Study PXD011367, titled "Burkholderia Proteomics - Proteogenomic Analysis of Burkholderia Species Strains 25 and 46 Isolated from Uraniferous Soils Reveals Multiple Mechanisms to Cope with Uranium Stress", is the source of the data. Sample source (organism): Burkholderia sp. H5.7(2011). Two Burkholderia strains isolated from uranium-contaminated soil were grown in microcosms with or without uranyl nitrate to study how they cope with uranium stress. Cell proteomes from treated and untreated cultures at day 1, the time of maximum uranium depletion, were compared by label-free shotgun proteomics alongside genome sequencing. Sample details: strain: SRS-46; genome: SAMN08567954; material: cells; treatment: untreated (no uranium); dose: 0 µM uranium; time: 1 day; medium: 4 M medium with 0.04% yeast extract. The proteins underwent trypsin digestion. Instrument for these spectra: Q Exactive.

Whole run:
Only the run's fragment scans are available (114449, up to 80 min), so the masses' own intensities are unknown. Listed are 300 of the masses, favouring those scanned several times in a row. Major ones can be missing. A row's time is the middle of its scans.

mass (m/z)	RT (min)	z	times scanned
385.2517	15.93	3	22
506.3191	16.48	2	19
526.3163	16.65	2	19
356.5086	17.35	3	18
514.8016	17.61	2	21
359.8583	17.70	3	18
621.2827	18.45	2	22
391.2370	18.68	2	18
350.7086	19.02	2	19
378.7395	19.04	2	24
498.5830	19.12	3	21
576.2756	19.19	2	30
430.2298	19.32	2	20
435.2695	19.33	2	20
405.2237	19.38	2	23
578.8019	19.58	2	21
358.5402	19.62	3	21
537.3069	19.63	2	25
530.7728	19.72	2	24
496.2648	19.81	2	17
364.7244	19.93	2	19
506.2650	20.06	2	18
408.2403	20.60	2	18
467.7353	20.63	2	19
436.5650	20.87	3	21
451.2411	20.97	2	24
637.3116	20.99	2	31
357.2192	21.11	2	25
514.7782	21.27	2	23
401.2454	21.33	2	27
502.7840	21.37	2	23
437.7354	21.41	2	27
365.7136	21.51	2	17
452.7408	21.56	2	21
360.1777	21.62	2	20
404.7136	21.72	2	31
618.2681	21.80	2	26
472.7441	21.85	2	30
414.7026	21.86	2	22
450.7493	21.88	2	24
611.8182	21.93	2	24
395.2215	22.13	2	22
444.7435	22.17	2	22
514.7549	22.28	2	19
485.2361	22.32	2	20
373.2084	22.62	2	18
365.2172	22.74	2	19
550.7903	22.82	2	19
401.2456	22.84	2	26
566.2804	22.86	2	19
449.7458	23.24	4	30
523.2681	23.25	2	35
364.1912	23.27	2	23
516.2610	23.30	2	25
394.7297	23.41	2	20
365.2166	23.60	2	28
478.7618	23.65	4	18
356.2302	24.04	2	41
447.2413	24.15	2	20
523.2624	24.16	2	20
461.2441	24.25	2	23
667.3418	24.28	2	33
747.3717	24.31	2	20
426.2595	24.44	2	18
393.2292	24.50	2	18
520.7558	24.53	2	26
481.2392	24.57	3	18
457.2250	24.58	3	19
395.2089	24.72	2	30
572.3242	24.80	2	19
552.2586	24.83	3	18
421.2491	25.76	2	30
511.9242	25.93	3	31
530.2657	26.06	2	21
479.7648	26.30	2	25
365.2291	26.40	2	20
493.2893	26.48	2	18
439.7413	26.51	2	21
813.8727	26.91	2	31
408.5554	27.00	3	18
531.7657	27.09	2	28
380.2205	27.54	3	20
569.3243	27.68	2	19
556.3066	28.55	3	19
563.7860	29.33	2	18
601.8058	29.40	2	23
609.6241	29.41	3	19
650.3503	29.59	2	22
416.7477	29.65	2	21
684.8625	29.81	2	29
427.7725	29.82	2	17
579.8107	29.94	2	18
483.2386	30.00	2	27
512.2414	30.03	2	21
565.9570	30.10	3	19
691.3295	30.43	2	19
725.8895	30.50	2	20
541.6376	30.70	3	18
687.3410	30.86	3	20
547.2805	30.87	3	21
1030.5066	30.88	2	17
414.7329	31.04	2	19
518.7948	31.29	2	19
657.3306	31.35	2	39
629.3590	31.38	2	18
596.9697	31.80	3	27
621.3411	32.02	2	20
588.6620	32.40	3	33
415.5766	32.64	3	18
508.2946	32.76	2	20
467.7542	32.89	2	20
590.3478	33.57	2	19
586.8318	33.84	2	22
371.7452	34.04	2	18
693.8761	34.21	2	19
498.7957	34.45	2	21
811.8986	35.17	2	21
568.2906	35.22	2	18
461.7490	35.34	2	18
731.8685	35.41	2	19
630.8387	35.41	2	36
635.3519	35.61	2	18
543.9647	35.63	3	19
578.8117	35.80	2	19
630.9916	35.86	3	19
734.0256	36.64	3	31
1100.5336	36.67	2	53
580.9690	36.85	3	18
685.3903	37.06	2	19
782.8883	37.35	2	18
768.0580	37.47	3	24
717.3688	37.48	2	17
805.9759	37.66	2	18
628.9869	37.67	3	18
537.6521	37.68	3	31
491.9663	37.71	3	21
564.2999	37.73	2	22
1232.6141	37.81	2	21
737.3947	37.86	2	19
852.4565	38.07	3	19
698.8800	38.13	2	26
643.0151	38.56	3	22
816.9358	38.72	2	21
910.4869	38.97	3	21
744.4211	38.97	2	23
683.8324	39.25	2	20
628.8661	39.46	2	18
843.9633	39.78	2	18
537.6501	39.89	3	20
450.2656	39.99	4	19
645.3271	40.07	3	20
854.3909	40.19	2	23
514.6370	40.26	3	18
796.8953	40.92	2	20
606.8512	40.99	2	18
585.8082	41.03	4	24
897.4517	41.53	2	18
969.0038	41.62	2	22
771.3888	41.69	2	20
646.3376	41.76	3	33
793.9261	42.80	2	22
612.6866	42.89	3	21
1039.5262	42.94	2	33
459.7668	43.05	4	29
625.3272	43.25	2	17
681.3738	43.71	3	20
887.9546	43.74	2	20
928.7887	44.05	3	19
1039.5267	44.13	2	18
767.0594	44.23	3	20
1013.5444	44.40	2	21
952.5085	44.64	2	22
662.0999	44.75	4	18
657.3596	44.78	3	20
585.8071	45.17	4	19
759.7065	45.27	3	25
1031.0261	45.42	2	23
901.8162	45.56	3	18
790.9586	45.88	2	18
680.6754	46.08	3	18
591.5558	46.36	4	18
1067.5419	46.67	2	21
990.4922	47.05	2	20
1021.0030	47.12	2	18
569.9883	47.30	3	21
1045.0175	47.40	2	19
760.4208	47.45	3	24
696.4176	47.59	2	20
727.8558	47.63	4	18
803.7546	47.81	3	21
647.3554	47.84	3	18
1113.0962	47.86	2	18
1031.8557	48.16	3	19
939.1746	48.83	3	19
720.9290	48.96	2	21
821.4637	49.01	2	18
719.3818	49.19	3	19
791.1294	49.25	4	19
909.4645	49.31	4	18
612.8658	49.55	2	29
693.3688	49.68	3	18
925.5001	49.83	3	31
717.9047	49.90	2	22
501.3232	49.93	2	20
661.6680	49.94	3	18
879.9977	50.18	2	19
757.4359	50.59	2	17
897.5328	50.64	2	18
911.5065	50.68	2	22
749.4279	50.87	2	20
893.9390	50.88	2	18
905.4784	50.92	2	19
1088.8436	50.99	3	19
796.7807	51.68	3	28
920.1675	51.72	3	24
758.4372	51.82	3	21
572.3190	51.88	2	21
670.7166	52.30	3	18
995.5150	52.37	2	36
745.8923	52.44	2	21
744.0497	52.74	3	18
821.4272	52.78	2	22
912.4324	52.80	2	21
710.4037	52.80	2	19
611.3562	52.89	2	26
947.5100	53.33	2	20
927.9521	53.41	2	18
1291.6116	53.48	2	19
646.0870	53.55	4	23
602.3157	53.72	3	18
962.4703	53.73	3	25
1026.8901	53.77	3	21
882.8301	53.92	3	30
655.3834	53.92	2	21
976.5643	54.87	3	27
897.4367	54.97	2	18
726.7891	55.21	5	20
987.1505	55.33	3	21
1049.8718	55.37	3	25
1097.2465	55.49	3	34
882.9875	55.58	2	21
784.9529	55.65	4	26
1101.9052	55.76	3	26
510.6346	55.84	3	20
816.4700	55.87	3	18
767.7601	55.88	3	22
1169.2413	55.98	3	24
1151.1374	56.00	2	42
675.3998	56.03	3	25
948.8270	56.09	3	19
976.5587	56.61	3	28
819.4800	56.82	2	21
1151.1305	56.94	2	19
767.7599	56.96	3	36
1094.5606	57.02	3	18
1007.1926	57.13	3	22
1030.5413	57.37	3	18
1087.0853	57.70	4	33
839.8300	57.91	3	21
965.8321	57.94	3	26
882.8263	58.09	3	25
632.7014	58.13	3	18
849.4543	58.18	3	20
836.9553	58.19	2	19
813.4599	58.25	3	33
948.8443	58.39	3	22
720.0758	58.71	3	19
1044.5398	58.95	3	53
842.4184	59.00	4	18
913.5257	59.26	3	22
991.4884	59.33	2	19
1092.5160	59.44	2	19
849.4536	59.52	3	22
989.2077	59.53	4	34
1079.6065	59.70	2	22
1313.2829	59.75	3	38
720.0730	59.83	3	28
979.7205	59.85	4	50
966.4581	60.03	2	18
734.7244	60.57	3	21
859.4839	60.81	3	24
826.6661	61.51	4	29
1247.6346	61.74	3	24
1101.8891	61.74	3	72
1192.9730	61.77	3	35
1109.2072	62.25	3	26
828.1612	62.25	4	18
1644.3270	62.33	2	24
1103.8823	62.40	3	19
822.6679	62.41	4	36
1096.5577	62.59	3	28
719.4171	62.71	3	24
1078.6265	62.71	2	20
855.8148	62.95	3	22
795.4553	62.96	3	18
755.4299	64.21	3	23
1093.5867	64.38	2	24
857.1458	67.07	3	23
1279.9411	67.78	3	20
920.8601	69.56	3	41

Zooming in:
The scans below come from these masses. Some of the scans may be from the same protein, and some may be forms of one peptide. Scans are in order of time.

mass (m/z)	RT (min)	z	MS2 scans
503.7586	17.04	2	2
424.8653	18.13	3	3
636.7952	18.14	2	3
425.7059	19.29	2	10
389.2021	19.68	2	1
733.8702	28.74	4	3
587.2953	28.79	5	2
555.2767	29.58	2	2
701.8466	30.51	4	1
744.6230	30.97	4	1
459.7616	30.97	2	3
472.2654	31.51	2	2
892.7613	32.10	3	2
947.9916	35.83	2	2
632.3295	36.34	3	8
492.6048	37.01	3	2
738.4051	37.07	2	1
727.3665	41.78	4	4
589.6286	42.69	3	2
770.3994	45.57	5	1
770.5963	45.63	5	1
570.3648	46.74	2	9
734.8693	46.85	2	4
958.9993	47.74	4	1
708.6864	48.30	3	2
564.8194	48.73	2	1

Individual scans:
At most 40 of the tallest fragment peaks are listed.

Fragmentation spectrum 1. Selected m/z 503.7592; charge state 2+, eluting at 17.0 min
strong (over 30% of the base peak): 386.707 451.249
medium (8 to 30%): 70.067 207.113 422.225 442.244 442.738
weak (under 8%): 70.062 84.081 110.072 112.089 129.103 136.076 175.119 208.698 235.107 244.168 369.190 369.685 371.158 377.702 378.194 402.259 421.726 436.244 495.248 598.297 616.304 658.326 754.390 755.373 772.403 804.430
ID: YAPGTDARR
Confidence: secure
From: phospholipase C (WI38_32215, A0A102JVJ1, Burkholderia ubonensis)
Annotation: 386.707 is y7^2+, 70.067 is imm. P, 207.113 is a2, 422.225 is y8^2+, 378.194 is y7-17^2+, 136.076 is imm. Y, 175.119 is y1, 772.403 is y7, 402.259 is y3, 755.373 is y7-17, 371.158 is int PGTD, 598.297 is int PGTDAR, 235.107 is b2, 377.702 is y7-18^2+, 754.390 is y7-18, 495.248 is p-17^2+, 658.326 is y6-17

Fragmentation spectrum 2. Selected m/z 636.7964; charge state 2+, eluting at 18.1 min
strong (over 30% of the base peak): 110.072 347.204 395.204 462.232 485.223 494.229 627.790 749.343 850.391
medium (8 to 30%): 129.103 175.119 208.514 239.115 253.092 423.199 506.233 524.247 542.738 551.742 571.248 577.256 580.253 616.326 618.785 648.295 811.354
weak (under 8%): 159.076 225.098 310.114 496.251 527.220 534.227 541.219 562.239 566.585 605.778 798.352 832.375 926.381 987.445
ID: LGDHTTADDATR
Confidence: secure
From: Pyruvate dehydrogenase E1 component subunit alpha (WT26_18245, A0A1B4PUX5, Burkholderia cepacia)
Annotation: 850.391 is y8, 749.343 is y7, 627.790 is p-18^2+, 110.072 is imm. H, 347.204 is y3, 485.223 is y9-18^2+, 494.229 is y9^2+, 395.204 is a4, 462.232 is y4, 648.295 is y6, 423.199 is b4, 175.119 is y1, 580.253 is y11^2+, 571.248 is y11-18^2+, 524.247 is b5, 551.742 is y10^2+, 577.256 is y5, 542.738 is y10-18^2+, 253.092 is int DH, 506.233 is b5-18, 239.115 is int HT, 811.354 is b8, 225.098 is int DH-28, 926.381 is b9, 832.375 is y8-18, 310.114 is int GDH, 987.445 is y9, 496.251 is a5

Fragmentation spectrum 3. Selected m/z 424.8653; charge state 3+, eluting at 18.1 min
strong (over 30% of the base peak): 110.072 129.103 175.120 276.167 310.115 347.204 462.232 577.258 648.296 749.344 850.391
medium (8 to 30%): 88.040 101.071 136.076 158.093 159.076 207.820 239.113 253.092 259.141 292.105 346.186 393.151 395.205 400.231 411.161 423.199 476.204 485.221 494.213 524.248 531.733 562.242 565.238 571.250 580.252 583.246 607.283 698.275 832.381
Same neutral mass as scan 2, at another charge and at about the same time. The peaks in common include scan 2's y1, y3, y4, y5, y6, y7, y8 and y11^2+.
ID: LGDHTTADDATR
Confidence: secure
From: Pyruvate dehydrogenase E1 component subunit alpha (WT26_18245, A0A1B4PUX5, Burkholderia cepacia)
Annotation: 347.204 is y3, 462.232 is y4, 110.072 is imm. H, 577.258 is y5, 749.344 is y7, 850.391 is y8, 175.120 is y1, 648.296 is y6, 310.115 is int GDH, 276.167 is y2, 580.252 is y11^2+, 571.250 is y11-18^2+, 485.221 is y9-18^2+, 411.161 is int GDHT, 253.092 is int DH, 88.040 is imm. D, 158.093 is y1-17, 239.113 is int HT, 524.248 is b5, 832.381 is y8-18, 423.199 is b4, 259.141 is y2-17, 607.283 is b6-18, 395.205 is a4

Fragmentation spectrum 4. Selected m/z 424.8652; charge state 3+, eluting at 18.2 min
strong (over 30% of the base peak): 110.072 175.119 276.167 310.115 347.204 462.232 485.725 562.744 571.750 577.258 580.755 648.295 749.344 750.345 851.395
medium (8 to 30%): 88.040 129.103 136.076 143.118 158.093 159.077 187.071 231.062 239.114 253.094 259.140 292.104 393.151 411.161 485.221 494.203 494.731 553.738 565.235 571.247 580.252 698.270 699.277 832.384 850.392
Same precursor as scan 3 and at about the same time. The peaks in common include scan 3's y2, y3, y4, y5, y6, y7, y8 and y11^2+.
ID: LGDHTTADDATR
Confidence: secure
From: Pyruvate dehydrogenase E1 component subunit alpha (WT26_18245, A0A1B4PUX5, Burkholderia cepacia)
Annotation: 347.204 is y3, 110.072 is imm. H, 462.232 is y4, 577.258 is y5, 175.119 is y1, 310.115 is int GDH, 276.167 is y2, 749.344 is y7, 648.295 is y6, 850.392 is y8, 253.094 is int DH, 411.161 is int GDHT, 485.221 is y9-18^2+, 158.093 is y1-17, 239.114 is int HT, 159.077 is int AD-28, 580.252 is y11^2+, 571.247 is y11-18^2+, 259.140 is y2-17, 88.040 is imm. D, 832.384 is y8-18, 187.071 is int AD, 143.118 is a2, 231.062 is int DD

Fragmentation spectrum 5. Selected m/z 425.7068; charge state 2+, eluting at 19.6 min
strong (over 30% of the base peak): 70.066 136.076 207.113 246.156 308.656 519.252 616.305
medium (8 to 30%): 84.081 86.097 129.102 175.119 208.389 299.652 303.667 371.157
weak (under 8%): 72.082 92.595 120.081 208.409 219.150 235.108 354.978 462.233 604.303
Against scan 1, this peptide measures about 156.10 Da lighter. Shared peaks include that scan's b2 and y1. Shifted by that mass, divided by the ion's charge: that scan's y3 to 246.156 (y2 here), y7 to 616.305 (y6 here), y7^2+ to 308.656 (y6^2+ here).
ID: YAPGTDAR
Confidence: secure
From: phospholipase C (WI38_32215, A0A102JVJ1, Burkholderia ubonensis)
Annotation: 308.656 is y6^2+, 70.066 is imm. P, 616.305 is y6, 246.156 is y2, 207.113 is a2, 136.076 is imm. Y, 519.252 is y5, 299.652 is y6-18^2+, 175.119 is y1, 371.157 is int PGTD, 462.233 is y4, 235.108 is b2

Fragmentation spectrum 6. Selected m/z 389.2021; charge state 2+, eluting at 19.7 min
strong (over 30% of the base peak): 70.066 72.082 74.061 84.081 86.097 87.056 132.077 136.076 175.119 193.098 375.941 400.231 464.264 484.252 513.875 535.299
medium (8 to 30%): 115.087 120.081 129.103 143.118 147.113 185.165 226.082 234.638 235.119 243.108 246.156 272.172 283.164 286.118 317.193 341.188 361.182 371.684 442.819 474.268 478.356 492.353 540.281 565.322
ID: NQAFAAR
Confidence: secure
From: phospholipase C (WI38_32215, A0A102JVJ1, Burkholderia ubonensis)
Annotation: 175.119 is y1, 535.299 is y5, 464.264 is y4, 87.056 is a1, 317.193 is y3, 120.081 is imm. F, 226.082 is b2-17, 243.108 is b2, 246.156 is y2

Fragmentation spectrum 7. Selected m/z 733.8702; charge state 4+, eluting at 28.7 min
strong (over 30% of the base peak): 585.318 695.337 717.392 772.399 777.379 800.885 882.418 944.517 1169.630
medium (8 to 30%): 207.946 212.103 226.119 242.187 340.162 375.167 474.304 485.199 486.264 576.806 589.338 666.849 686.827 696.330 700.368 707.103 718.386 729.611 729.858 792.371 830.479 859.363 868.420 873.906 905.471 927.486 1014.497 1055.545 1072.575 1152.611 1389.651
ID: KLEDAGYKPSANDPNYPQNLQDAQKK
Confidence: secure
From: DUF4148 domain-containing protein (WJ35_18830, A0A1B4LIW0, Burkholderia ubonensis)
Annotation: 1169.630 is y10, 800.885 is b15^2+, 695.337 is b13^2+, 585.318 is y10^2+, 882.418 is b16^2+, 944.517 is y8, 772.399 is y13^2+, 777.379 is b7, 717.392 is y6, 485.199 is int PSAND, 212.103 is int PN, 830.479 is y7, 1014.497 is y18^2+, 226.119 is int PQ, 666.849 is y11^2+, 905.471 is b8, 1152.611 is y10-17, 340.162 is int PQN, 474.304 is y4, 696.330 is int PQNLQD, 792.371 is b15-17^2+, 1055.545 is y9-17, 1072.575 is y9, 700.368 is y6-17, 873.906 is b16-17^2+, 686.827 is b13-17^2+, 576.806 is y10-17^2+, 375.167 is int PNY, 927.486 is y8-17, 729.858 is p-17^4+ iso1, 729.611 is p-17^4+, 242.187 is b2

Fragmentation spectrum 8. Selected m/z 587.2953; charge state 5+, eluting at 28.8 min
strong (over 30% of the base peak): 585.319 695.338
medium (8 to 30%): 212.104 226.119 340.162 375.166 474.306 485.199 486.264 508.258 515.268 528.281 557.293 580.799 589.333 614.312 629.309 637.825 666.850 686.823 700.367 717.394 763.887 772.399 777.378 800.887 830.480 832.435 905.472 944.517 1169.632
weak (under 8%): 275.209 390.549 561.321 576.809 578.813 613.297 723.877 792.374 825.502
Same neutral mass as scan 7, in a different charge state and at about the same time. Shared peaks include scan 7's y4, y6, y7, y8, y10, y10^2+, y11^2+ and y13^2+.
ID: KLEDAGYKPSANDPNYPQNLQDAQKK
Confidence: secure
From: DUF4148 domain-containing protein (WJ35_18830, A0A1B4LIW0, Burkholderia ubonensis)
Annotation: 585.319 is y10^2+, 695.338 is b13^2+, 800.887 is b15^2+, 666.850 is y11^2+, 212.104 is int PN, 944.517 is y8, 717.394 is y6, 772.399 is y13^2+, 777.378 is b7, 589.333 is y5, 485.199 is int PSAND, 686.823 is b13-17^2+, 486.264 is b4, 1169.632 is y10, 763.887 is y13-17^2+, 226.119 is int PQ, 637.825 is b12^2+, 474.306 is y4, 580.799 is b11^2+, 515.268 is y13^3+, 557.293 is b5, 905.472 is b8, 830.480 is y7, 340.162 is int PQN, 629.309 is b12-17^2+, 614.312 is b6, 700.367 is y6-17, 528.281 is y9-17^2+, 375.166 is int PNY, 390.549 is y10^3+, 792.374 is b15-17^2+, 275.209 is y2, 723.877 is y12^2+, 576.809 is y10-17^2+

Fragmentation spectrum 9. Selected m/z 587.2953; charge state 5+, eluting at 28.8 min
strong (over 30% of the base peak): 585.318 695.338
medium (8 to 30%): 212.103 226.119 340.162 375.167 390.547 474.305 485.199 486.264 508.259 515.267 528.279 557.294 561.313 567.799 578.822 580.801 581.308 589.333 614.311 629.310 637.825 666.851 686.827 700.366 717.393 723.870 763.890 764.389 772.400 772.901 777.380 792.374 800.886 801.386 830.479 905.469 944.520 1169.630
Same precursor as scan 8 and at about the same time. The peaks in common include that scan's y8, y10, y10^2+, y10^3+, y11^2+, y12^2+, y13^2+ and y13^3+.
ID: KLEDAGYKPSANDPNYPQNLQDAQKK
Confidence: secure
From: DUF4148 domain-containing protein (WJ35_18830, A0A1B4LIW0, Burkholderia ubonensis)
Annotation: 585.318 is y10^2+, 695.338 is b13^2+, 212.103 is int PN, 801.386 is b15^2+ iso1, 666.851 is y11^2+, 800.886 is b15^2+, 944.520 is y8, 777.380 is b7, 589.333 is y5, 772.901 is y13^2+ iso1, 717.393 is y6, 686.827 is b13-17^2+, 772.400 is y13^2+, 226.119 is int PQ, 485.199 is int PSAND, 1169.630 is y10, 515.267 is y13^3+, 474.305 is y4, 764.389 is y13-17^2+ iso1, 905.469 is b8, 830.479 is y7, 581.308 is int PQNLQ, 375.167 is int PNY, 763.890 is y13-17^2+, 637.825 is b12^2+, 557.294 is b5, 340.162 is int PQN, 528.279 is y9-17^2+, 614.311 is b6, 580.801 is b11^2+, 792.374 is b15-17^2+, 700.366 is y6-17, 629.310 is b12-17^2+, 390.547 is y10^3+, 723.870 is y12^2+

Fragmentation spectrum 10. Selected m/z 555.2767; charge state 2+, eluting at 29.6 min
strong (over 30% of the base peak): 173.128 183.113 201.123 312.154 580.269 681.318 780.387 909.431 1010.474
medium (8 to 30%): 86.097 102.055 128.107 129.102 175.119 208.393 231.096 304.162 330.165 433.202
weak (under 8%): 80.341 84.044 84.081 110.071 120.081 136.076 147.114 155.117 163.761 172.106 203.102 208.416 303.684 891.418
ID: VTEVTFEER
Confidence: secure
From: Acylphosphatase (DM43_2135, A0AA88Z1D4, Burkholderia cepacia)
Annotation: 909.431 is y7, 681.318 is y5, 780.387 is y6, 173.128 is a2, 201.123 is b2, 183.113 is b2-18, 312.154 is b3-18, 1010.474 is y8, 580.269 is y4, 304.162 is y2, 231.096 is int TE, 175.119 is y1, 102.055 is imm. E, 433.202 is y3, 330.165 is b3, 203.102 is int TE-28, 891.418 is y7-18, 120.081 is imm. F, 84.044 is imm. E-18

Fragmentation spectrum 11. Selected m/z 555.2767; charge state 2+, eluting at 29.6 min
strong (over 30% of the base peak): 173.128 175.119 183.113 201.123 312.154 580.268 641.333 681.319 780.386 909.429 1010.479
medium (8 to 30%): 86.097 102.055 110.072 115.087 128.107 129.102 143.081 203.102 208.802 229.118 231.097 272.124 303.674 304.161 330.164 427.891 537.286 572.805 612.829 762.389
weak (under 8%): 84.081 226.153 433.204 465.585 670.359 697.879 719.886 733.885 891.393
Same precursor as scan 10 and at about the same time. Recurring here: that scan's y1, y2, y3, y4, y5, y6, y7 and y8.
ID: VTEVTFEER
Confidence: secure
From: Acylphosphatase (DM43_2135, A0AA88Z1D4, Burkholderia cepacia)
Annotation: 681.319 is y5, 909.429 is y7, 201.123 is b2, 780.386 is y6, 173.128 is a2, 183.113 is b2-18, 312.154 is b3-18, 175.119 is y1, 1010.479 is y8, 580.268 is y4, 231.097 is int TE, 304.161 is y2, 203.102 is int TE-28, 102.055 is imm. E, 330.164 is b3, 229.118 is int EV, 433.204 is y3

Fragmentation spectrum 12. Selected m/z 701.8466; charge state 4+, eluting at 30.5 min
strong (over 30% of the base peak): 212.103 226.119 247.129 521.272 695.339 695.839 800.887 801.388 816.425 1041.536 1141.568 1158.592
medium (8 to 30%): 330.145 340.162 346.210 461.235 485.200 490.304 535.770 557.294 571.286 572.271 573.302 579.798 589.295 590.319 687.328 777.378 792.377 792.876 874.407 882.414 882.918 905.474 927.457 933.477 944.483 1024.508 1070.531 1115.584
Relative to scan 8, the neutral mass is about 128.08 Da lighter. Shared peaks include scan 8's b5, b7, b8, b13^2+ and b15^2+. Shifted by that mass, divided by the ion's charge: scan 8's y8 to 816.425 (y7 here), y10 to 1041.536 (y9 here), y10^2+ to 521.272 (y9^2+ here).
ID: KLEDAGYKPSANDPNYPQNLQDAQK
Confidence: probable
From: DUF4148 domain-containing protein (WJ35_18830, A0A1B4LIW0, Burkholderia ubonensis)
Annotation: 695.839 is b13^2+ iso1, 801.388 is b15^2+ iso1, 1041.536 is y9, 695.339 is b13^2+, 521.272 is y9^2+, 816.425 is y7, 800.887 is b15^2+, 212.103 is int PN, 226.119 is int PQ, 485.200 is int PSAND, 882.918 is b16^2+ iso1, 571.286 is y5-18, 777.378 is b7, 589.295 is y5, 461.235 is y4, 905.474 is b8, 927.457 is y8-17, 340.162 is int PQN, 792.876 is b15-17^2+ iso1, 944.483 is y8, 346.210 is y3, 1024.508 is y9-17, 882.414 is b16^2+, 792.377 is b15-17^2+, 557.294 is b5, 572.271 is y5-17

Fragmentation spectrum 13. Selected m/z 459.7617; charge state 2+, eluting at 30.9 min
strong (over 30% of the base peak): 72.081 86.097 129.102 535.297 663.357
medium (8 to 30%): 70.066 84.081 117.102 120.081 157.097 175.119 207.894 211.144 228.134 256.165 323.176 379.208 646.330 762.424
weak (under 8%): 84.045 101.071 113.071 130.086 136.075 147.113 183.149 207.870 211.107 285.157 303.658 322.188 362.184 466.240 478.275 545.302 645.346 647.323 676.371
ID: GVVQGVGFR
Confidence: secure
From: Acylphosphatase (DM43_2135, A0AA88Z1D4, Burkholderia cepacia)
Annotation: 72.081 is imm. V, 535.297 is y5, 129.102 is a2, 663.357 is y6, 762.424 is y7, 157.097 is b2, 646.330 is y6-17, 228.134 is int VQ, 175.119 is y1, 379.208 is y3, 120.081 is imm. F, 256.165 is b3, 101.071 is imm. Q, 285.157 is int VQG, 84.045 is imm. Q-17, 478.275 is y4, 322.188 is y2, 362.184 is y3-17

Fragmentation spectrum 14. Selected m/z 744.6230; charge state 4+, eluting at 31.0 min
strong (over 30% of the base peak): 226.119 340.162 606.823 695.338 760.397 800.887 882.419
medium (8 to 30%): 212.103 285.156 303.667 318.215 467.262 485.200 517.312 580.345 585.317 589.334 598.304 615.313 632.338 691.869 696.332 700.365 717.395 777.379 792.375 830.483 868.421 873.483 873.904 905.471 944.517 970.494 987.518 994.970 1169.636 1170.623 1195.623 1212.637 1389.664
ID: KLEDAGYKPSANDPNYPQNLQDAQK[Carbamyl]K
Confidence: uncertain
From: DUF4148 domain-containing protein (WJ35_18830, A0A1B4LIW0, Burkholderia ubonensis), if the peptide is right
Annotation: 800.887 is b15^2+, 695.338 is b13^2+, 882.419 is b16^2+, 226.119 is int PQ, 760.397 is y6, 340.162 is int PQN, 606.823 is y10^2+, 632.338 is y5, 696.332 is int PQNLQD, 212.103 is int PN, 987.518 is y8, 777.379 is b7, 598.304 is y10-17^2+, 1212.637 is y10, 873.904 is b16-17^2+, 485.200 is int PSAND, 615.313 is y5-17, 1389.664 is b13, 1195.623 is y10-17, 873.483 is y7, 517.312 is y4, 970.494 is y8-17, 318.215 is y2, 792.375 is b15-17^2+, 905.471 is b8, 994.970 is b18^2+

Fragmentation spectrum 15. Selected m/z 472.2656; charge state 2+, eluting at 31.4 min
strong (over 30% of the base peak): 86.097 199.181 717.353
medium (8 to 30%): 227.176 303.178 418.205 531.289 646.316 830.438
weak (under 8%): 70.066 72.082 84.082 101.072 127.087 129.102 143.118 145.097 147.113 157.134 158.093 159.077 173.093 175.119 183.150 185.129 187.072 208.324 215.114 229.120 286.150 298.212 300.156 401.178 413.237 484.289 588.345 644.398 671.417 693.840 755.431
ID: LLADIDAGR
Confidence: secure
From: phospholipase C (WI38_32215, A0A102JVJ1, Burkholderia ubonensis)
Annotation: 86.097 is imm. L/I, 717.353 is y7, 199.181 is a2, 227.176 is b2, 531.289 is y5, 646.316 is y6, 303.178 is y3, 830.438 is y8, 418.205 is y4, 175.119 is y1, 300.156 is int LAD, 157.134 is int LA-28, 185.129 is int LA, 413.237 is b4, 159.077 is int AD-28, 158.093 is y1-17, 187.072 is int AD, 401.178 is y4-17, 298.212 is b3, 286.150 is y3-17, 215.114 is y2-17, 229.120 is int DI

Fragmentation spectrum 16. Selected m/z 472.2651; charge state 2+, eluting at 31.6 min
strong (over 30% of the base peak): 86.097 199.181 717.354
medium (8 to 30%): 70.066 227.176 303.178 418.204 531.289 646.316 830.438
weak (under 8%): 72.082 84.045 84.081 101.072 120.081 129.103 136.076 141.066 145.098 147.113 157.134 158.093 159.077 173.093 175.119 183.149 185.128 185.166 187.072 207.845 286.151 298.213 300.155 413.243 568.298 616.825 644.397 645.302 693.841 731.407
The same precursor as scan 15 and at about the same time. Recurring here: that scan's b4, y1, y3, y4, y5, y6, y7 and y8.
ID: LLADIDAGR
Confidence: secure
From: phospholipase C (WI38_32215, A0A102JVJ1, Burkholderia ubonensis)
Annotation: 86.097 is imm. L/I, 717.354 is y7, 199.181 is a2, 303.178 is y3, 227.176 is b2, 531.289 is y5, 646.316 is y6, 418.204 is y4, 830.438 is y8, 175.119 is y1, 159.077 is int AD-28, 300.155 is int LAD, 185.128 is int LA, 157.134 is int LA-28, 158.093 is y1-17, 187.072 is int AD, 286.151 is y3-17, 413.243 is b4, 298.213 is b3

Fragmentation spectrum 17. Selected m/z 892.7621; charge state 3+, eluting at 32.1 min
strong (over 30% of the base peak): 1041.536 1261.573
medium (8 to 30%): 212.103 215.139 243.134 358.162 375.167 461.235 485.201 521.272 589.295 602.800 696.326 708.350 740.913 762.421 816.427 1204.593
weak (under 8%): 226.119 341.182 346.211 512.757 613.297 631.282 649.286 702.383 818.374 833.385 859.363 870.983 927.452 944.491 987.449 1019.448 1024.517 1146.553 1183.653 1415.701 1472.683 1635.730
Against scan 12, the neutral mass is about 128.09 Da lighter. The peaks in common include that scan's y3, y4, y5, y7, y8, y9 and y9^2+. Shifted by that mass, divided by the ion's charge: that scan's b7 to 649.286 (b6 here), b13^2+ to 631.282 (b12^2+ here), b16^2+ to 818.374 (b15^2+ here).
ID: LEDAGYKPSANDPNYPQNLQDAQK
Confidence: secure
From: DUF4148 domain-containing protein (WJ35_18830, A0A1B4LIW0, Burkholderia ubonensis)
Annotation: 1041.536 is y9, 1261.573 is b12, 521.272 is y9^2+, 212.103 is int PN, 215.139 is a2, 816.427 is y7, 243.134 is b2, 358.162 is b3, 602.800 is y10^2+, 461.235 is y4, 589.295 is y5, 708.350 is y12^2+, 485.201 is int PSAND, 1204.593 is y10, 375.167 is int PNY, 649.286 is b6, 944.491 is y8, 1472.683 is b14, 702.383 is y6, 226.119 is int PQ, 818.374 is b15^2+, 346.211 is y3, 1024.517 is y9-17, 1635.730 is b15, 1415.701 is y12, 927.452 is y8-17, 1146.553 is b11, 512.757 is y9-17^2+, 631.282 is b12^2+

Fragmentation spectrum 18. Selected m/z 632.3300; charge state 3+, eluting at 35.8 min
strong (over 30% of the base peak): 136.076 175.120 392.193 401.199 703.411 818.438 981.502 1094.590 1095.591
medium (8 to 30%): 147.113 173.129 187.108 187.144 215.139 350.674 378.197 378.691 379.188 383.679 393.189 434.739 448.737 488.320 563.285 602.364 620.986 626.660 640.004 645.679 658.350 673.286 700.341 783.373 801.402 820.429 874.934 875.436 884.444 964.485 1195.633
ID: KGYVDHTLYDTNSILR
Confidence: secure
From: phospholipase C (WI38_32215, A0A102JVJ1, Burkholderia ubonensis)
Annotation: 981.502 is y8, 818.438 is y7, 703.411 is y6, 136.076 is imm. Y, 401.199 is b7^2+, 392.193 is b7-18^2+, 1095.591 is y9 iso1, 1094.590 is y9, 175.120 is y1, 602.364 is y5, 350.674 is b6^2+, 875.436 is y15-17^2+, 700.341 is b6, 563.285 is b5, 215.139 is int TL, 488.320 is y4, 187.144 is int TL-28, 1195.633 is y10, 783.373 is b7-18, 448.737 is b8-18^2+, 874.934 is y15-18^2+

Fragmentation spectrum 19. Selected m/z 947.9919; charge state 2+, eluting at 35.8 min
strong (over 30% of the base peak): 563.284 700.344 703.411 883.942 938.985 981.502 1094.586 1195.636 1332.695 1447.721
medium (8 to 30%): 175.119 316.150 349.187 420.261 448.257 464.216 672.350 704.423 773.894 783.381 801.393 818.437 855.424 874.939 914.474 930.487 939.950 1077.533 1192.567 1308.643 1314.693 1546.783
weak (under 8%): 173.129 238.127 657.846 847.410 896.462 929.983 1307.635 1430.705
The same neutral mass as scan 18, in a different charge state and at about the same time. The peaks in common include that scan's b5, b6, y1, y6, y7, y8, y9 and y10.
ID: KGYVDHTLYDTNSILR
Confidence: secure
From: phospholipase C (WI38_32215, A0A102JVJ1, Burkholderia ubonensis)
Annotation: 938.985 is p-18^2+, 1332.695 is y11, 1195.636 is y10, 703.411 is y6, 563.284 is b5, 981.502 is y8, 1094.586 is y9, 1447.721 is y12, 700.344 is b6, 883.942 is y15^2+, 818.437 is y7, 448.257 is b4, 175.119 is y1, 1192.567 is b10, 801.393 is b7, 914.474 is b8, 420.261 is a4, 672.350 is a6, 855.424 is y14^2+, 1077.533 is b9, 783.381 is b7-18, 1546.783 is y13, 349.187 is b3, 874.939 is y15-18^2+, 773.894 is y13^2+, 1314.693 is y11-18, 657.846 is y11-18^2+, 1430.705 is y12-17, 896.462 is b8-18

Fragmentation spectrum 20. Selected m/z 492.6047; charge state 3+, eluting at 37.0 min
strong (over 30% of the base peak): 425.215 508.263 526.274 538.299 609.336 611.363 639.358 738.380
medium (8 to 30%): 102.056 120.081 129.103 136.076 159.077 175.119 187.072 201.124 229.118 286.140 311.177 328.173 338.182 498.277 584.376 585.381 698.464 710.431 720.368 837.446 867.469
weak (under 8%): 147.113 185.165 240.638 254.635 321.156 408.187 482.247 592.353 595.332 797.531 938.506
ID: RGGGPTLVEALSYR
Confidence: secure
From: Pyruvate dehydrogenase E1 component subunit alpha (WT26_18245, A0A1B4PUX5, Burkholderia cepacia)
Annotation: 639.358 is b7, 738.380 is y6, 609.336 is y5, 526.274 is b6, 611.363 is a7, 508.263 is b6-18, 425.215 is y3, 538.299 is y4, 837.446 is y7, 175.119 is y1, 136.076 is imm. Y, 102.056 is imm. E, 311.177 is b7-18^2+, 338.182 is y2, 328.173 is b4, 720.368 is y6-18, 867.469 is b9, 498.277 is a6, 229.118 is int VE, 201.124 is int LS, 938.506 is b10, 321.156 is y2-17, 408.187 is y3-17, 254.635 is b6-18^2+

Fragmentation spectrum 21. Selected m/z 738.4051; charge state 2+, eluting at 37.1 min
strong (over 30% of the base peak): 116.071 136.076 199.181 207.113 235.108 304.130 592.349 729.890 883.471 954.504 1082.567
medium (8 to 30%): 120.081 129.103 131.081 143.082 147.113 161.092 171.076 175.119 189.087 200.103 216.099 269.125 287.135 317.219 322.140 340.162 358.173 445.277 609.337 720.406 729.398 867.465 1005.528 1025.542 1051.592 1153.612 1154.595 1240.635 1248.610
The same neutral mass as scan 20, at another charge and at about the same time. Recurring here: scan 20's b9, y1 and y5.
ID: RGGGPTLVEALSYR
Confidence: uncertain
From: Pyruvate dehydrogenase E1 component subunit alpha (WT26_18245, A0A1B4PUX5, Burkholderia cepacia), if the peptide is right
Annotation: 136.076 is imm. Y, 729.890 is p-17^2+, 175.119 is y1, 720.406 is b8-18, 729.398 is p-18^2+, 609.337 is y5, 269.125 is int GGGP, 867.465 is b9, 1051.592 is b11
Probably mixed in: AYSAGAAYQFQGLK (2+), giving 147.113 is y1, 235.108 is b2, 317.219 is y3, 322.140 is b3, 445.277 is y4, 592.349 is y5, 883.471 is y7, 954.504 is y8, 1025.542 is y9, 1082.567 is y10, 1240.635 is y12

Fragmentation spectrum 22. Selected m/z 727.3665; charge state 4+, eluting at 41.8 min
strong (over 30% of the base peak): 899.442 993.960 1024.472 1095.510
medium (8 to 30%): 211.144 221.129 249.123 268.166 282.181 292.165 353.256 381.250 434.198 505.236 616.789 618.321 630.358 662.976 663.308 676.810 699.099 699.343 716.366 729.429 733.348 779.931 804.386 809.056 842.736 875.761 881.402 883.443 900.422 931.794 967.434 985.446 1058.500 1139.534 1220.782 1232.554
ID: LPAVTFYKPQGNLNMHAGYADIASGDR
Confidence: secure
From: phospholipase C (WI38_32215, A0A102JVJ1, Burkholderia ubonensis)
Annotation: 993.960 is y19^2+, 1024.472 is y10, 1095.510 is y11, 899.442 is y25^3+, 842.736 is y23^3+, 618.321 is y6, 268.166 is int PAV, 804.386 is y8, 211.144 is b2, 505.236 is y5, 282.181 is b3, 292.165 is int YK, 875.761 is y24^3+, 733.348 is y7, 663.308 is y19^3+ iso1, 881.402 is y17^2+, 249.123 is int TF, 616.789 is y12^2+, 967.434 is y9, 353.256 is a4, 1232.554 is y12, 985.446 is y19-17^2+, 1139.534 is y21^2+, 809.056 is y22^3+, 662.976 is y19^3+, 434.198 is y4, 381.250 is b4, 931.794 is y26^3+, 221.129 is int TF-28

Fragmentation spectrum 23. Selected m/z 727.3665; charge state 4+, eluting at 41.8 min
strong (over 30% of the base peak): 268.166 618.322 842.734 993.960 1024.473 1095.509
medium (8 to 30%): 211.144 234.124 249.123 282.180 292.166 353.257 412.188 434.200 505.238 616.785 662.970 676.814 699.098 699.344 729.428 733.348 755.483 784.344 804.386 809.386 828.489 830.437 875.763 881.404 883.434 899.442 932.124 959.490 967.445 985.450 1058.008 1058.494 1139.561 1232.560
Same precursor as scan 22 and at about the same time. Recurring here: that scan's y12, y12^2+, y17^2+, y19^2+, y19^3+, y23^3+, y24^3+ and y25^3+.
ID: LPAVTFYKPQGNLNMHAGYADIASGDR
Confidence: secure
From: phospholipase C (WI38_32215, A0A102JVJ1, Burkholderia ubonensis)
Annotation: 993.960 is y19^2+, 1024.473 is y10, 1095.509 is y11, 842.734 is y23^3+, 618.322 is y6, 268.166 is int PAV, 211.144 is b2, 804.386 is y8, 733.348 is y7, 282.180 is b3, 899.442 is y25^3+, 875.763 is y24^3+, 1058.008 is y20^2+, 292.166 is int YK, 505.238 is y5, 616.785 is y12^2+, 985.450 is y19-17^2+, 1232.560 is y12, 967.445 is y9, 662.970 is y19^3+, 881.404 is y17^2+, 434.200 is y4, 249.123 is int TF, 412.188 is int TFY

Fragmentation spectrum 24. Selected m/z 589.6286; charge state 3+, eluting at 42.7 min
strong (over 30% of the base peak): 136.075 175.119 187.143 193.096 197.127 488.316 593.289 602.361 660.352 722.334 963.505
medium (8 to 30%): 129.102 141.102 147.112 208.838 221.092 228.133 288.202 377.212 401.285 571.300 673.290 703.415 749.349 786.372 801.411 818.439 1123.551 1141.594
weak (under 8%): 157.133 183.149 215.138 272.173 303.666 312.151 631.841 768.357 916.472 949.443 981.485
Compared with scan 18, the neutral mass is about 128.10 Da lighter. Recurring here: scan 18's y1, y4, y5, y6, y7 and y8.
ID: GYVDHTLYDTNSILR
Confidence: secure
From: phospholipase C (WI38_32215, A0A102JVJ1, Burkholderia ubonensis)
Annotation: 136.075 is imm. Y, 193.096 is a2, 187.143 is int TL-28, 488.316 is y4, 175.119 is y1, 197.127 is int TL-18, 963.505 is y8-18, 602.361 is y5, 703.415 is y6, 818.439 is y7, 288.202 is y2, 801.411 is y7-17, 221.092 is b2, 786.372 is b7, 673.290 is b6, 401.285 is y3, 215.138 is int TL, 981.485 is y8, 768.357 is b7-18, 949.443 is b8

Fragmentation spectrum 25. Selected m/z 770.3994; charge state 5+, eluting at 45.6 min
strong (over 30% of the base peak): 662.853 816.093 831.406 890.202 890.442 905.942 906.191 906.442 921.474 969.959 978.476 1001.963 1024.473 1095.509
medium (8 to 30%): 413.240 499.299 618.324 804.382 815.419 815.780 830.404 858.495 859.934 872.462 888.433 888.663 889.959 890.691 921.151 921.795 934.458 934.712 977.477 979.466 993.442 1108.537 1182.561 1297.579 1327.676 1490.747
ID: LLADIDAGRLPAVTFYKPQGNLNM[Oxidation]HAGYADIASGDR at M+1
Confidence: uncertain
From: phospholipase C (WI38_32215, A0A102JVJ1, Burkholderia ubonensis), if the peptide is right
Annotation: 1001.963 is y19^2+, 1024.473 is y10, 969.959 is y19-64^2+, 1095.509 is y11, 872.462 is b24^3+, 413.240 is b4, 804.382 is y8, 618.324 is y6, 993.442 is y19-17^2+

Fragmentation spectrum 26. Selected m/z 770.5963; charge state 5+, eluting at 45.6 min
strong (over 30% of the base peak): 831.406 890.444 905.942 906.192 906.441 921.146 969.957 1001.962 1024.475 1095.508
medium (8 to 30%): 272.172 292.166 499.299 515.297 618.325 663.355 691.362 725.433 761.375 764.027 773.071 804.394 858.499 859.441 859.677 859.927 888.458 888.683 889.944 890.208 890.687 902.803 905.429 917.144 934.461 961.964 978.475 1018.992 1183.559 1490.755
ID: LLADIDAGRLPAVTFYKPQGNLNM[Oxidation]HAGYADIASGDR at M+2
Confidence: uncertain
From: phospholipase C (WI38_32215, A0A102JVJ1, Burkholderia ubonensis), if the peptide is right
Annotation: 1001.962 is y19^2+, 1024.475 is y10, 969.957 is y19-64^2+, 1095.508 is y11, 804.394 is y8, 618.325 is y6

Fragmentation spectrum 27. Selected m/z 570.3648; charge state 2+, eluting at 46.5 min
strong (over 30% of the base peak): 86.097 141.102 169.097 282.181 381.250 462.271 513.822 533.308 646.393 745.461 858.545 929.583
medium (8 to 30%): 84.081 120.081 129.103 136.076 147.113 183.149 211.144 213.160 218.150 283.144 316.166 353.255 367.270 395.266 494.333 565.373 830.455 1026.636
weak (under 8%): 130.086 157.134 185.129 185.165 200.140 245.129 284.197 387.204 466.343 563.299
ID: IPALVIAPFAK
Confidence: secure
From: phospholipase C (WI38_32215, A0A102JVJ1, Burkholderia ubonensis)
Annotation: 462.271 is y4, 282.181 is b3, 169.097 is int PA, 646.393 is y6, 745.461 is y7, 86.097 is imm. L/I, 858.545 is y8, 929.583 is y9, 533.308 is y5, 513.822 is y10^2+, 381.250 is int PALV, 141.102 is int PA-28, 211.144 is b2, 183.149 is a2, 1026.636 is y10, 218.150 is y2, 494.333 is b5, 147.113 is y1, 129.103 is y1-18, 120.081 is imm. F, 367.270 is a4, 395.266 is b4, 565.373 is int PALVIA, 316.166 is int APF, 213.160 is int LV, 84.081 is imm. K-17, 284.197 is int ALV, 185.165 is int LV-28, 185.129 is int AL, 157.134 is int AL-28, 130.086 is y1-17, 200.140 is y2-18, 387.204 is int APFA, 245.129 is int PF

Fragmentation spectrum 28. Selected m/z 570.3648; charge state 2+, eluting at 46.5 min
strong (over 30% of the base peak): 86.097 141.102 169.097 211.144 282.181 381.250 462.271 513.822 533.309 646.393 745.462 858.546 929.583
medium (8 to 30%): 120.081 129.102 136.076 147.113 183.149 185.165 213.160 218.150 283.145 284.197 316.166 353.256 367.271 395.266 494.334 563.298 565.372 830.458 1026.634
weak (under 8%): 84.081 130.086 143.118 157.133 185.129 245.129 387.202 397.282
The same precursor as scan 27 and at about the same time. Recurring here: scan 27's y4, y5, y6, y7, y8, y9, y10 and y10^2+.
ID: IPALVIAPFAK
Confidence: secure
From: phospholipase C (WI38_32215, A0A102JVJ1, Burkholderia ubonensis)
Annotation: 462.271 is y4, 282.181 is b3, 169.097 is int PA, 646.393 is y6, 86.097 is imm. L/I, 745.462 is y7, 858.546 is y8, 929.583 is y9, 533.309 is y5, 141.102 is int PA-28, 381.250 is int PALV, 513.822 is y10^2+, 211.144 is b2, 183.149 is a2, 218.150 is y2, 494.334 is b5, 129.102 is y1-18, 316.166 is int APF, 367.271 is a4, 120.081 is imm. F, 147.113 is y1, 1026.634 is y10, 565.372 is int PALVIA, 395.266 is b4, 185.165 is int LV-28, 284.197 is int ALV, 213.160 is int LV, 185.129 is int AL, 387.202 is int APFA, 84.081 is imm. K-17, 130.086 is y1-17, 157.133 is int AL-28, 245.129 is int PF, 397.282 is int ALVI

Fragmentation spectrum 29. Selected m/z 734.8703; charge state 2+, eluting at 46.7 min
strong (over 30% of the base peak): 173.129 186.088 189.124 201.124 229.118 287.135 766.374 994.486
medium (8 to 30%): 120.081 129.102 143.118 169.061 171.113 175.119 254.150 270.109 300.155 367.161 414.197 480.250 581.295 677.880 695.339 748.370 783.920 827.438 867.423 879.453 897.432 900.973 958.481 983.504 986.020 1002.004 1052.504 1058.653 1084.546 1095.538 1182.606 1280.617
ID: GQTPPGDLTNALDLG
Confidence: probable
From: phospholipase C (WI38_32215, A0A102JVJ1, Burkholderia ubonensis)
Annotation: 186.088 is b2, 287.135 is b3, 189.124 is y2, 766.374 is b8, 367.161 is b4-17, 270.109 is b3-17, 169.061 is b2-17, 300.155 is int ALD, 1182.606 is y12, 1052.504 is b11, 1280.617 is b13, 171.113 is y2-18, 581.295 is int PPGDLT, 480.250 is int PPGDL, 867.423 is b9, 414.197 is int NALD, 748.370 is b8-18

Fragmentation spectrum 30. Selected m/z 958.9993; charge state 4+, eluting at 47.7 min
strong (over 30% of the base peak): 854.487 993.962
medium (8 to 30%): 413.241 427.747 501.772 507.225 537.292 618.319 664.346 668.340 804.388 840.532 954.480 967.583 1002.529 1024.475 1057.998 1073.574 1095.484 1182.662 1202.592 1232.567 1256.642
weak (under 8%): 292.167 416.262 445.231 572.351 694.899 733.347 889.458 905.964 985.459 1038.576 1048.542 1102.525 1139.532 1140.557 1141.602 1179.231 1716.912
ID: LLADIDAGRLPAVTFYKPQGNLNMHAGYADIASGDR at M+2
Confidence: probable
From: phospholipase C (WI38_32215, A0A102JVJ1, Burkholderia ubonensis)
Annotation: 993.962 is y19^2+, 1024.475 is y10, 618.319 is y6, 413.241 is b4, 804.388 is y8, 1057.998 is y20^2+, 1232.567 is y12, 985.459 is y19-17^2+, 1102.525 is y31^3+, 733.347 is y7, 694.899 is b14-18^2+, 1038.576 is b10, 1139.532 is y21^2+, 1716.912 is b16

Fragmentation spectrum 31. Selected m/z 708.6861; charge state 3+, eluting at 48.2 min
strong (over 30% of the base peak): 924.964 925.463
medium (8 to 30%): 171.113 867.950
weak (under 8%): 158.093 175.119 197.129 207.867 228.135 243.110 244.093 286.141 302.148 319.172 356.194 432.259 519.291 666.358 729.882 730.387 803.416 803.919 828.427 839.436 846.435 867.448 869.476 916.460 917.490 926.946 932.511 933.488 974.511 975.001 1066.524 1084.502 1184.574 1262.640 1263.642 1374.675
ID: unknown

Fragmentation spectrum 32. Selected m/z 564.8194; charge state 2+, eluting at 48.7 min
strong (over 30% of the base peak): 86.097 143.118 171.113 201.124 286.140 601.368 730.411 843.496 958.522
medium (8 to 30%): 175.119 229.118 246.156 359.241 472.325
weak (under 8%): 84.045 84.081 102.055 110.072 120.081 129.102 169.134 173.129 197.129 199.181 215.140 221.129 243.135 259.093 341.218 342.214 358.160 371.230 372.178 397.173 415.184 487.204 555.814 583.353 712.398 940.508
ID: GIDIEELLAR
Confidence: secure
From: Riboflavin synthase (ribE, A0AA88YYM9, Burkholderia cepacia)
Annotation: 143.118 is a2, 958.522 is y8, 730.411 is y6, 86.097 is imm. L/I, 286.140 is b3, 601.368 is y5, 171.113 is b2, 201.124 is int ID-28, 843.496 is y7, 472.325 is y4, 246.156 is y2, 175.119 is y1, 359.241 is y3, 229.118 is int ID, 712.398 is y6-18, 372.178 is int IEE, 940.508 is y8-18, 555.814 is p-18^2+, 358.160 is int DIE, 487.204 is int DIEE, 84.045 is imm. E-18, 102.055 is imm. E, 342.214 is y3-17, 259.093 is int EE, 243.135 is int IE, 215.140 is int IE-28, 583.353 is y5-18

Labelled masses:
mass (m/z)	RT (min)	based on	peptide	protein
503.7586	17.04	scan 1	YAPGTDARR	phospholipase C (A0A102JVJ1)
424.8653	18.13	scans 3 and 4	LGDHTTADDATR	Pyruvate dehydrogenase E1 component subunit alpha (A0A1B4PUX5)
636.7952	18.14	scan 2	LGDHTTADDATR	Pyruvate dehydrogenase E1 component subunit alpha (A0A1B4PUX5)
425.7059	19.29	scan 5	YAPGTDAR	phospholipase C (A0A102JVJ1)
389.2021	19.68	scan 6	NQAFAAR	phospholipase C (A0A102JVJ1)
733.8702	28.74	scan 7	KLEDAGYKPSANDPNYPQNLQDAQKK	DUF4148 domain-containing protein (A0A1B4LIW0)
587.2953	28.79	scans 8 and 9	KLEDAGYKPSANDPNYPQNLQDAQKK	DUF4148 domain-containing protein (A0A1B4LIW0)
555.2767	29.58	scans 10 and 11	VTEVTFEER	Acylphosphatase (A0AA88Z1D4)
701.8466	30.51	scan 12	KLEDAGYKPSANDPNYPQNLQDAQK	DUF4148 domain-containing protein (A0A1B4LIW0)
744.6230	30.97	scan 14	KLEDAGYKPSANDPNYPQNLQDAQK[Carbamyl]K (only a guess)	DUF4148 domain-containing protein (A0A1B4LIW0), if the peptide is right
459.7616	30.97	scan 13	GVVQGVGFR	Acylphosphatase (A0AA88Z1D4)
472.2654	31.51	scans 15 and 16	LLADIDAGR	phospholipase C (A0A102JVJ1)
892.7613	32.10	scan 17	LEDAGYKPSANDPNYPQNLQDAQK	DUF4148 domain-containing protein (A0A1B4LIW0)
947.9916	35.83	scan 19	KGYVDHTLYDTNSILR	phospholipase C (A0A102JVJ1)
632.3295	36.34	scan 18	KGYVDHTLYDTNSILR	phospholipase C (A0A102JVJ1)
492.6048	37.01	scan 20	RGGGPTLVEALSYR	Pyruvate dehydrogenase E1 component subunit alpha (A0A1B4PUX5)
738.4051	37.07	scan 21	RGGGPTLVEALSYR (uncertain)	Pyruvate dehydrogenase E1 component subunit alpha (A0A1B4PUX5), if the peptide is right
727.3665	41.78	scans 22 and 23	LPAVTFYKPQGNLNMHAGYADIASGDR	phospholipase C (A0A102JVJ1)
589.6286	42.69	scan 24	GYVDHTLYDTNSILR	phospholipase C (A0A102JVJ1)
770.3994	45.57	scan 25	LLADIDAGRLPAVTFYKPQGNLNM[Oxidation]HAGYADIASGDR at M+1 (uncertain)	phospholipase C (A0A102JVJ1), if the peptide is right
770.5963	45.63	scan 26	LLADIDAGRLPAVTFYKPQGNLNM[Oxidation]HAGYADIASGDR at M+2 (uncertain)	phospholipase C (A0A102JVJ1), if the peptide is right
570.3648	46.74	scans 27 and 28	IPALVIAPFAK	phospholipase C (A0A102JVJ1)
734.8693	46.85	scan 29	GQTPPGDLTNALDLG	phospholipase C (A0A102JVJ1)
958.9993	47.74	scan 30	LLADIDAGRLPAVTFYKPQGNLNMHAGYADIASGDR at M+2	phospholipase C (A0A102JVJ1)
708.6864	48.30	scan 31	unlabelled	-
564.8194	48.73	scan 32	GIDIEELLAR	ribE

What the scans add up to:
- Scans 1, 5, 6, 15, 16, 18, 19, 22, 23, 24, 27, 28, 29 and 30: 10 peptides of phospholipase C (WI38_32215, A0A102JVJ1, Burkholderia ubonensis). These scans cover residues 386-394, 411-446, 494-520 and 538-559 of its 559 residues. Scans 25 and 26 may belong here too.
- Scans 2, 3, 4 and 20: 2 peptides of Pyruvate dehydrogenase E1 component subunit alpha (WT26_18245, A0A1B4PUX5, Burkholderia cepacia). These scans cover residues 243-268 of its 362 residues. Scan 21 may belong here too.
- Scans 7, 8, 9, 12 and 17: 3 peptides of DUF4148 domain-containing protein (WJ35_18830, A0A1B4LIW0, Burkholderia ubonensis). These scans cover residues 74-99 of its 108 residues. Scan 14 may belong here too.
- Scans 10, 11 and 13: 2 peptides of Acylphosphatase (DM43_2135, A0AA88Z1D4, Burkholderia cepacia). These scans cover residues 19-27 and 78-86 of its 98 residues.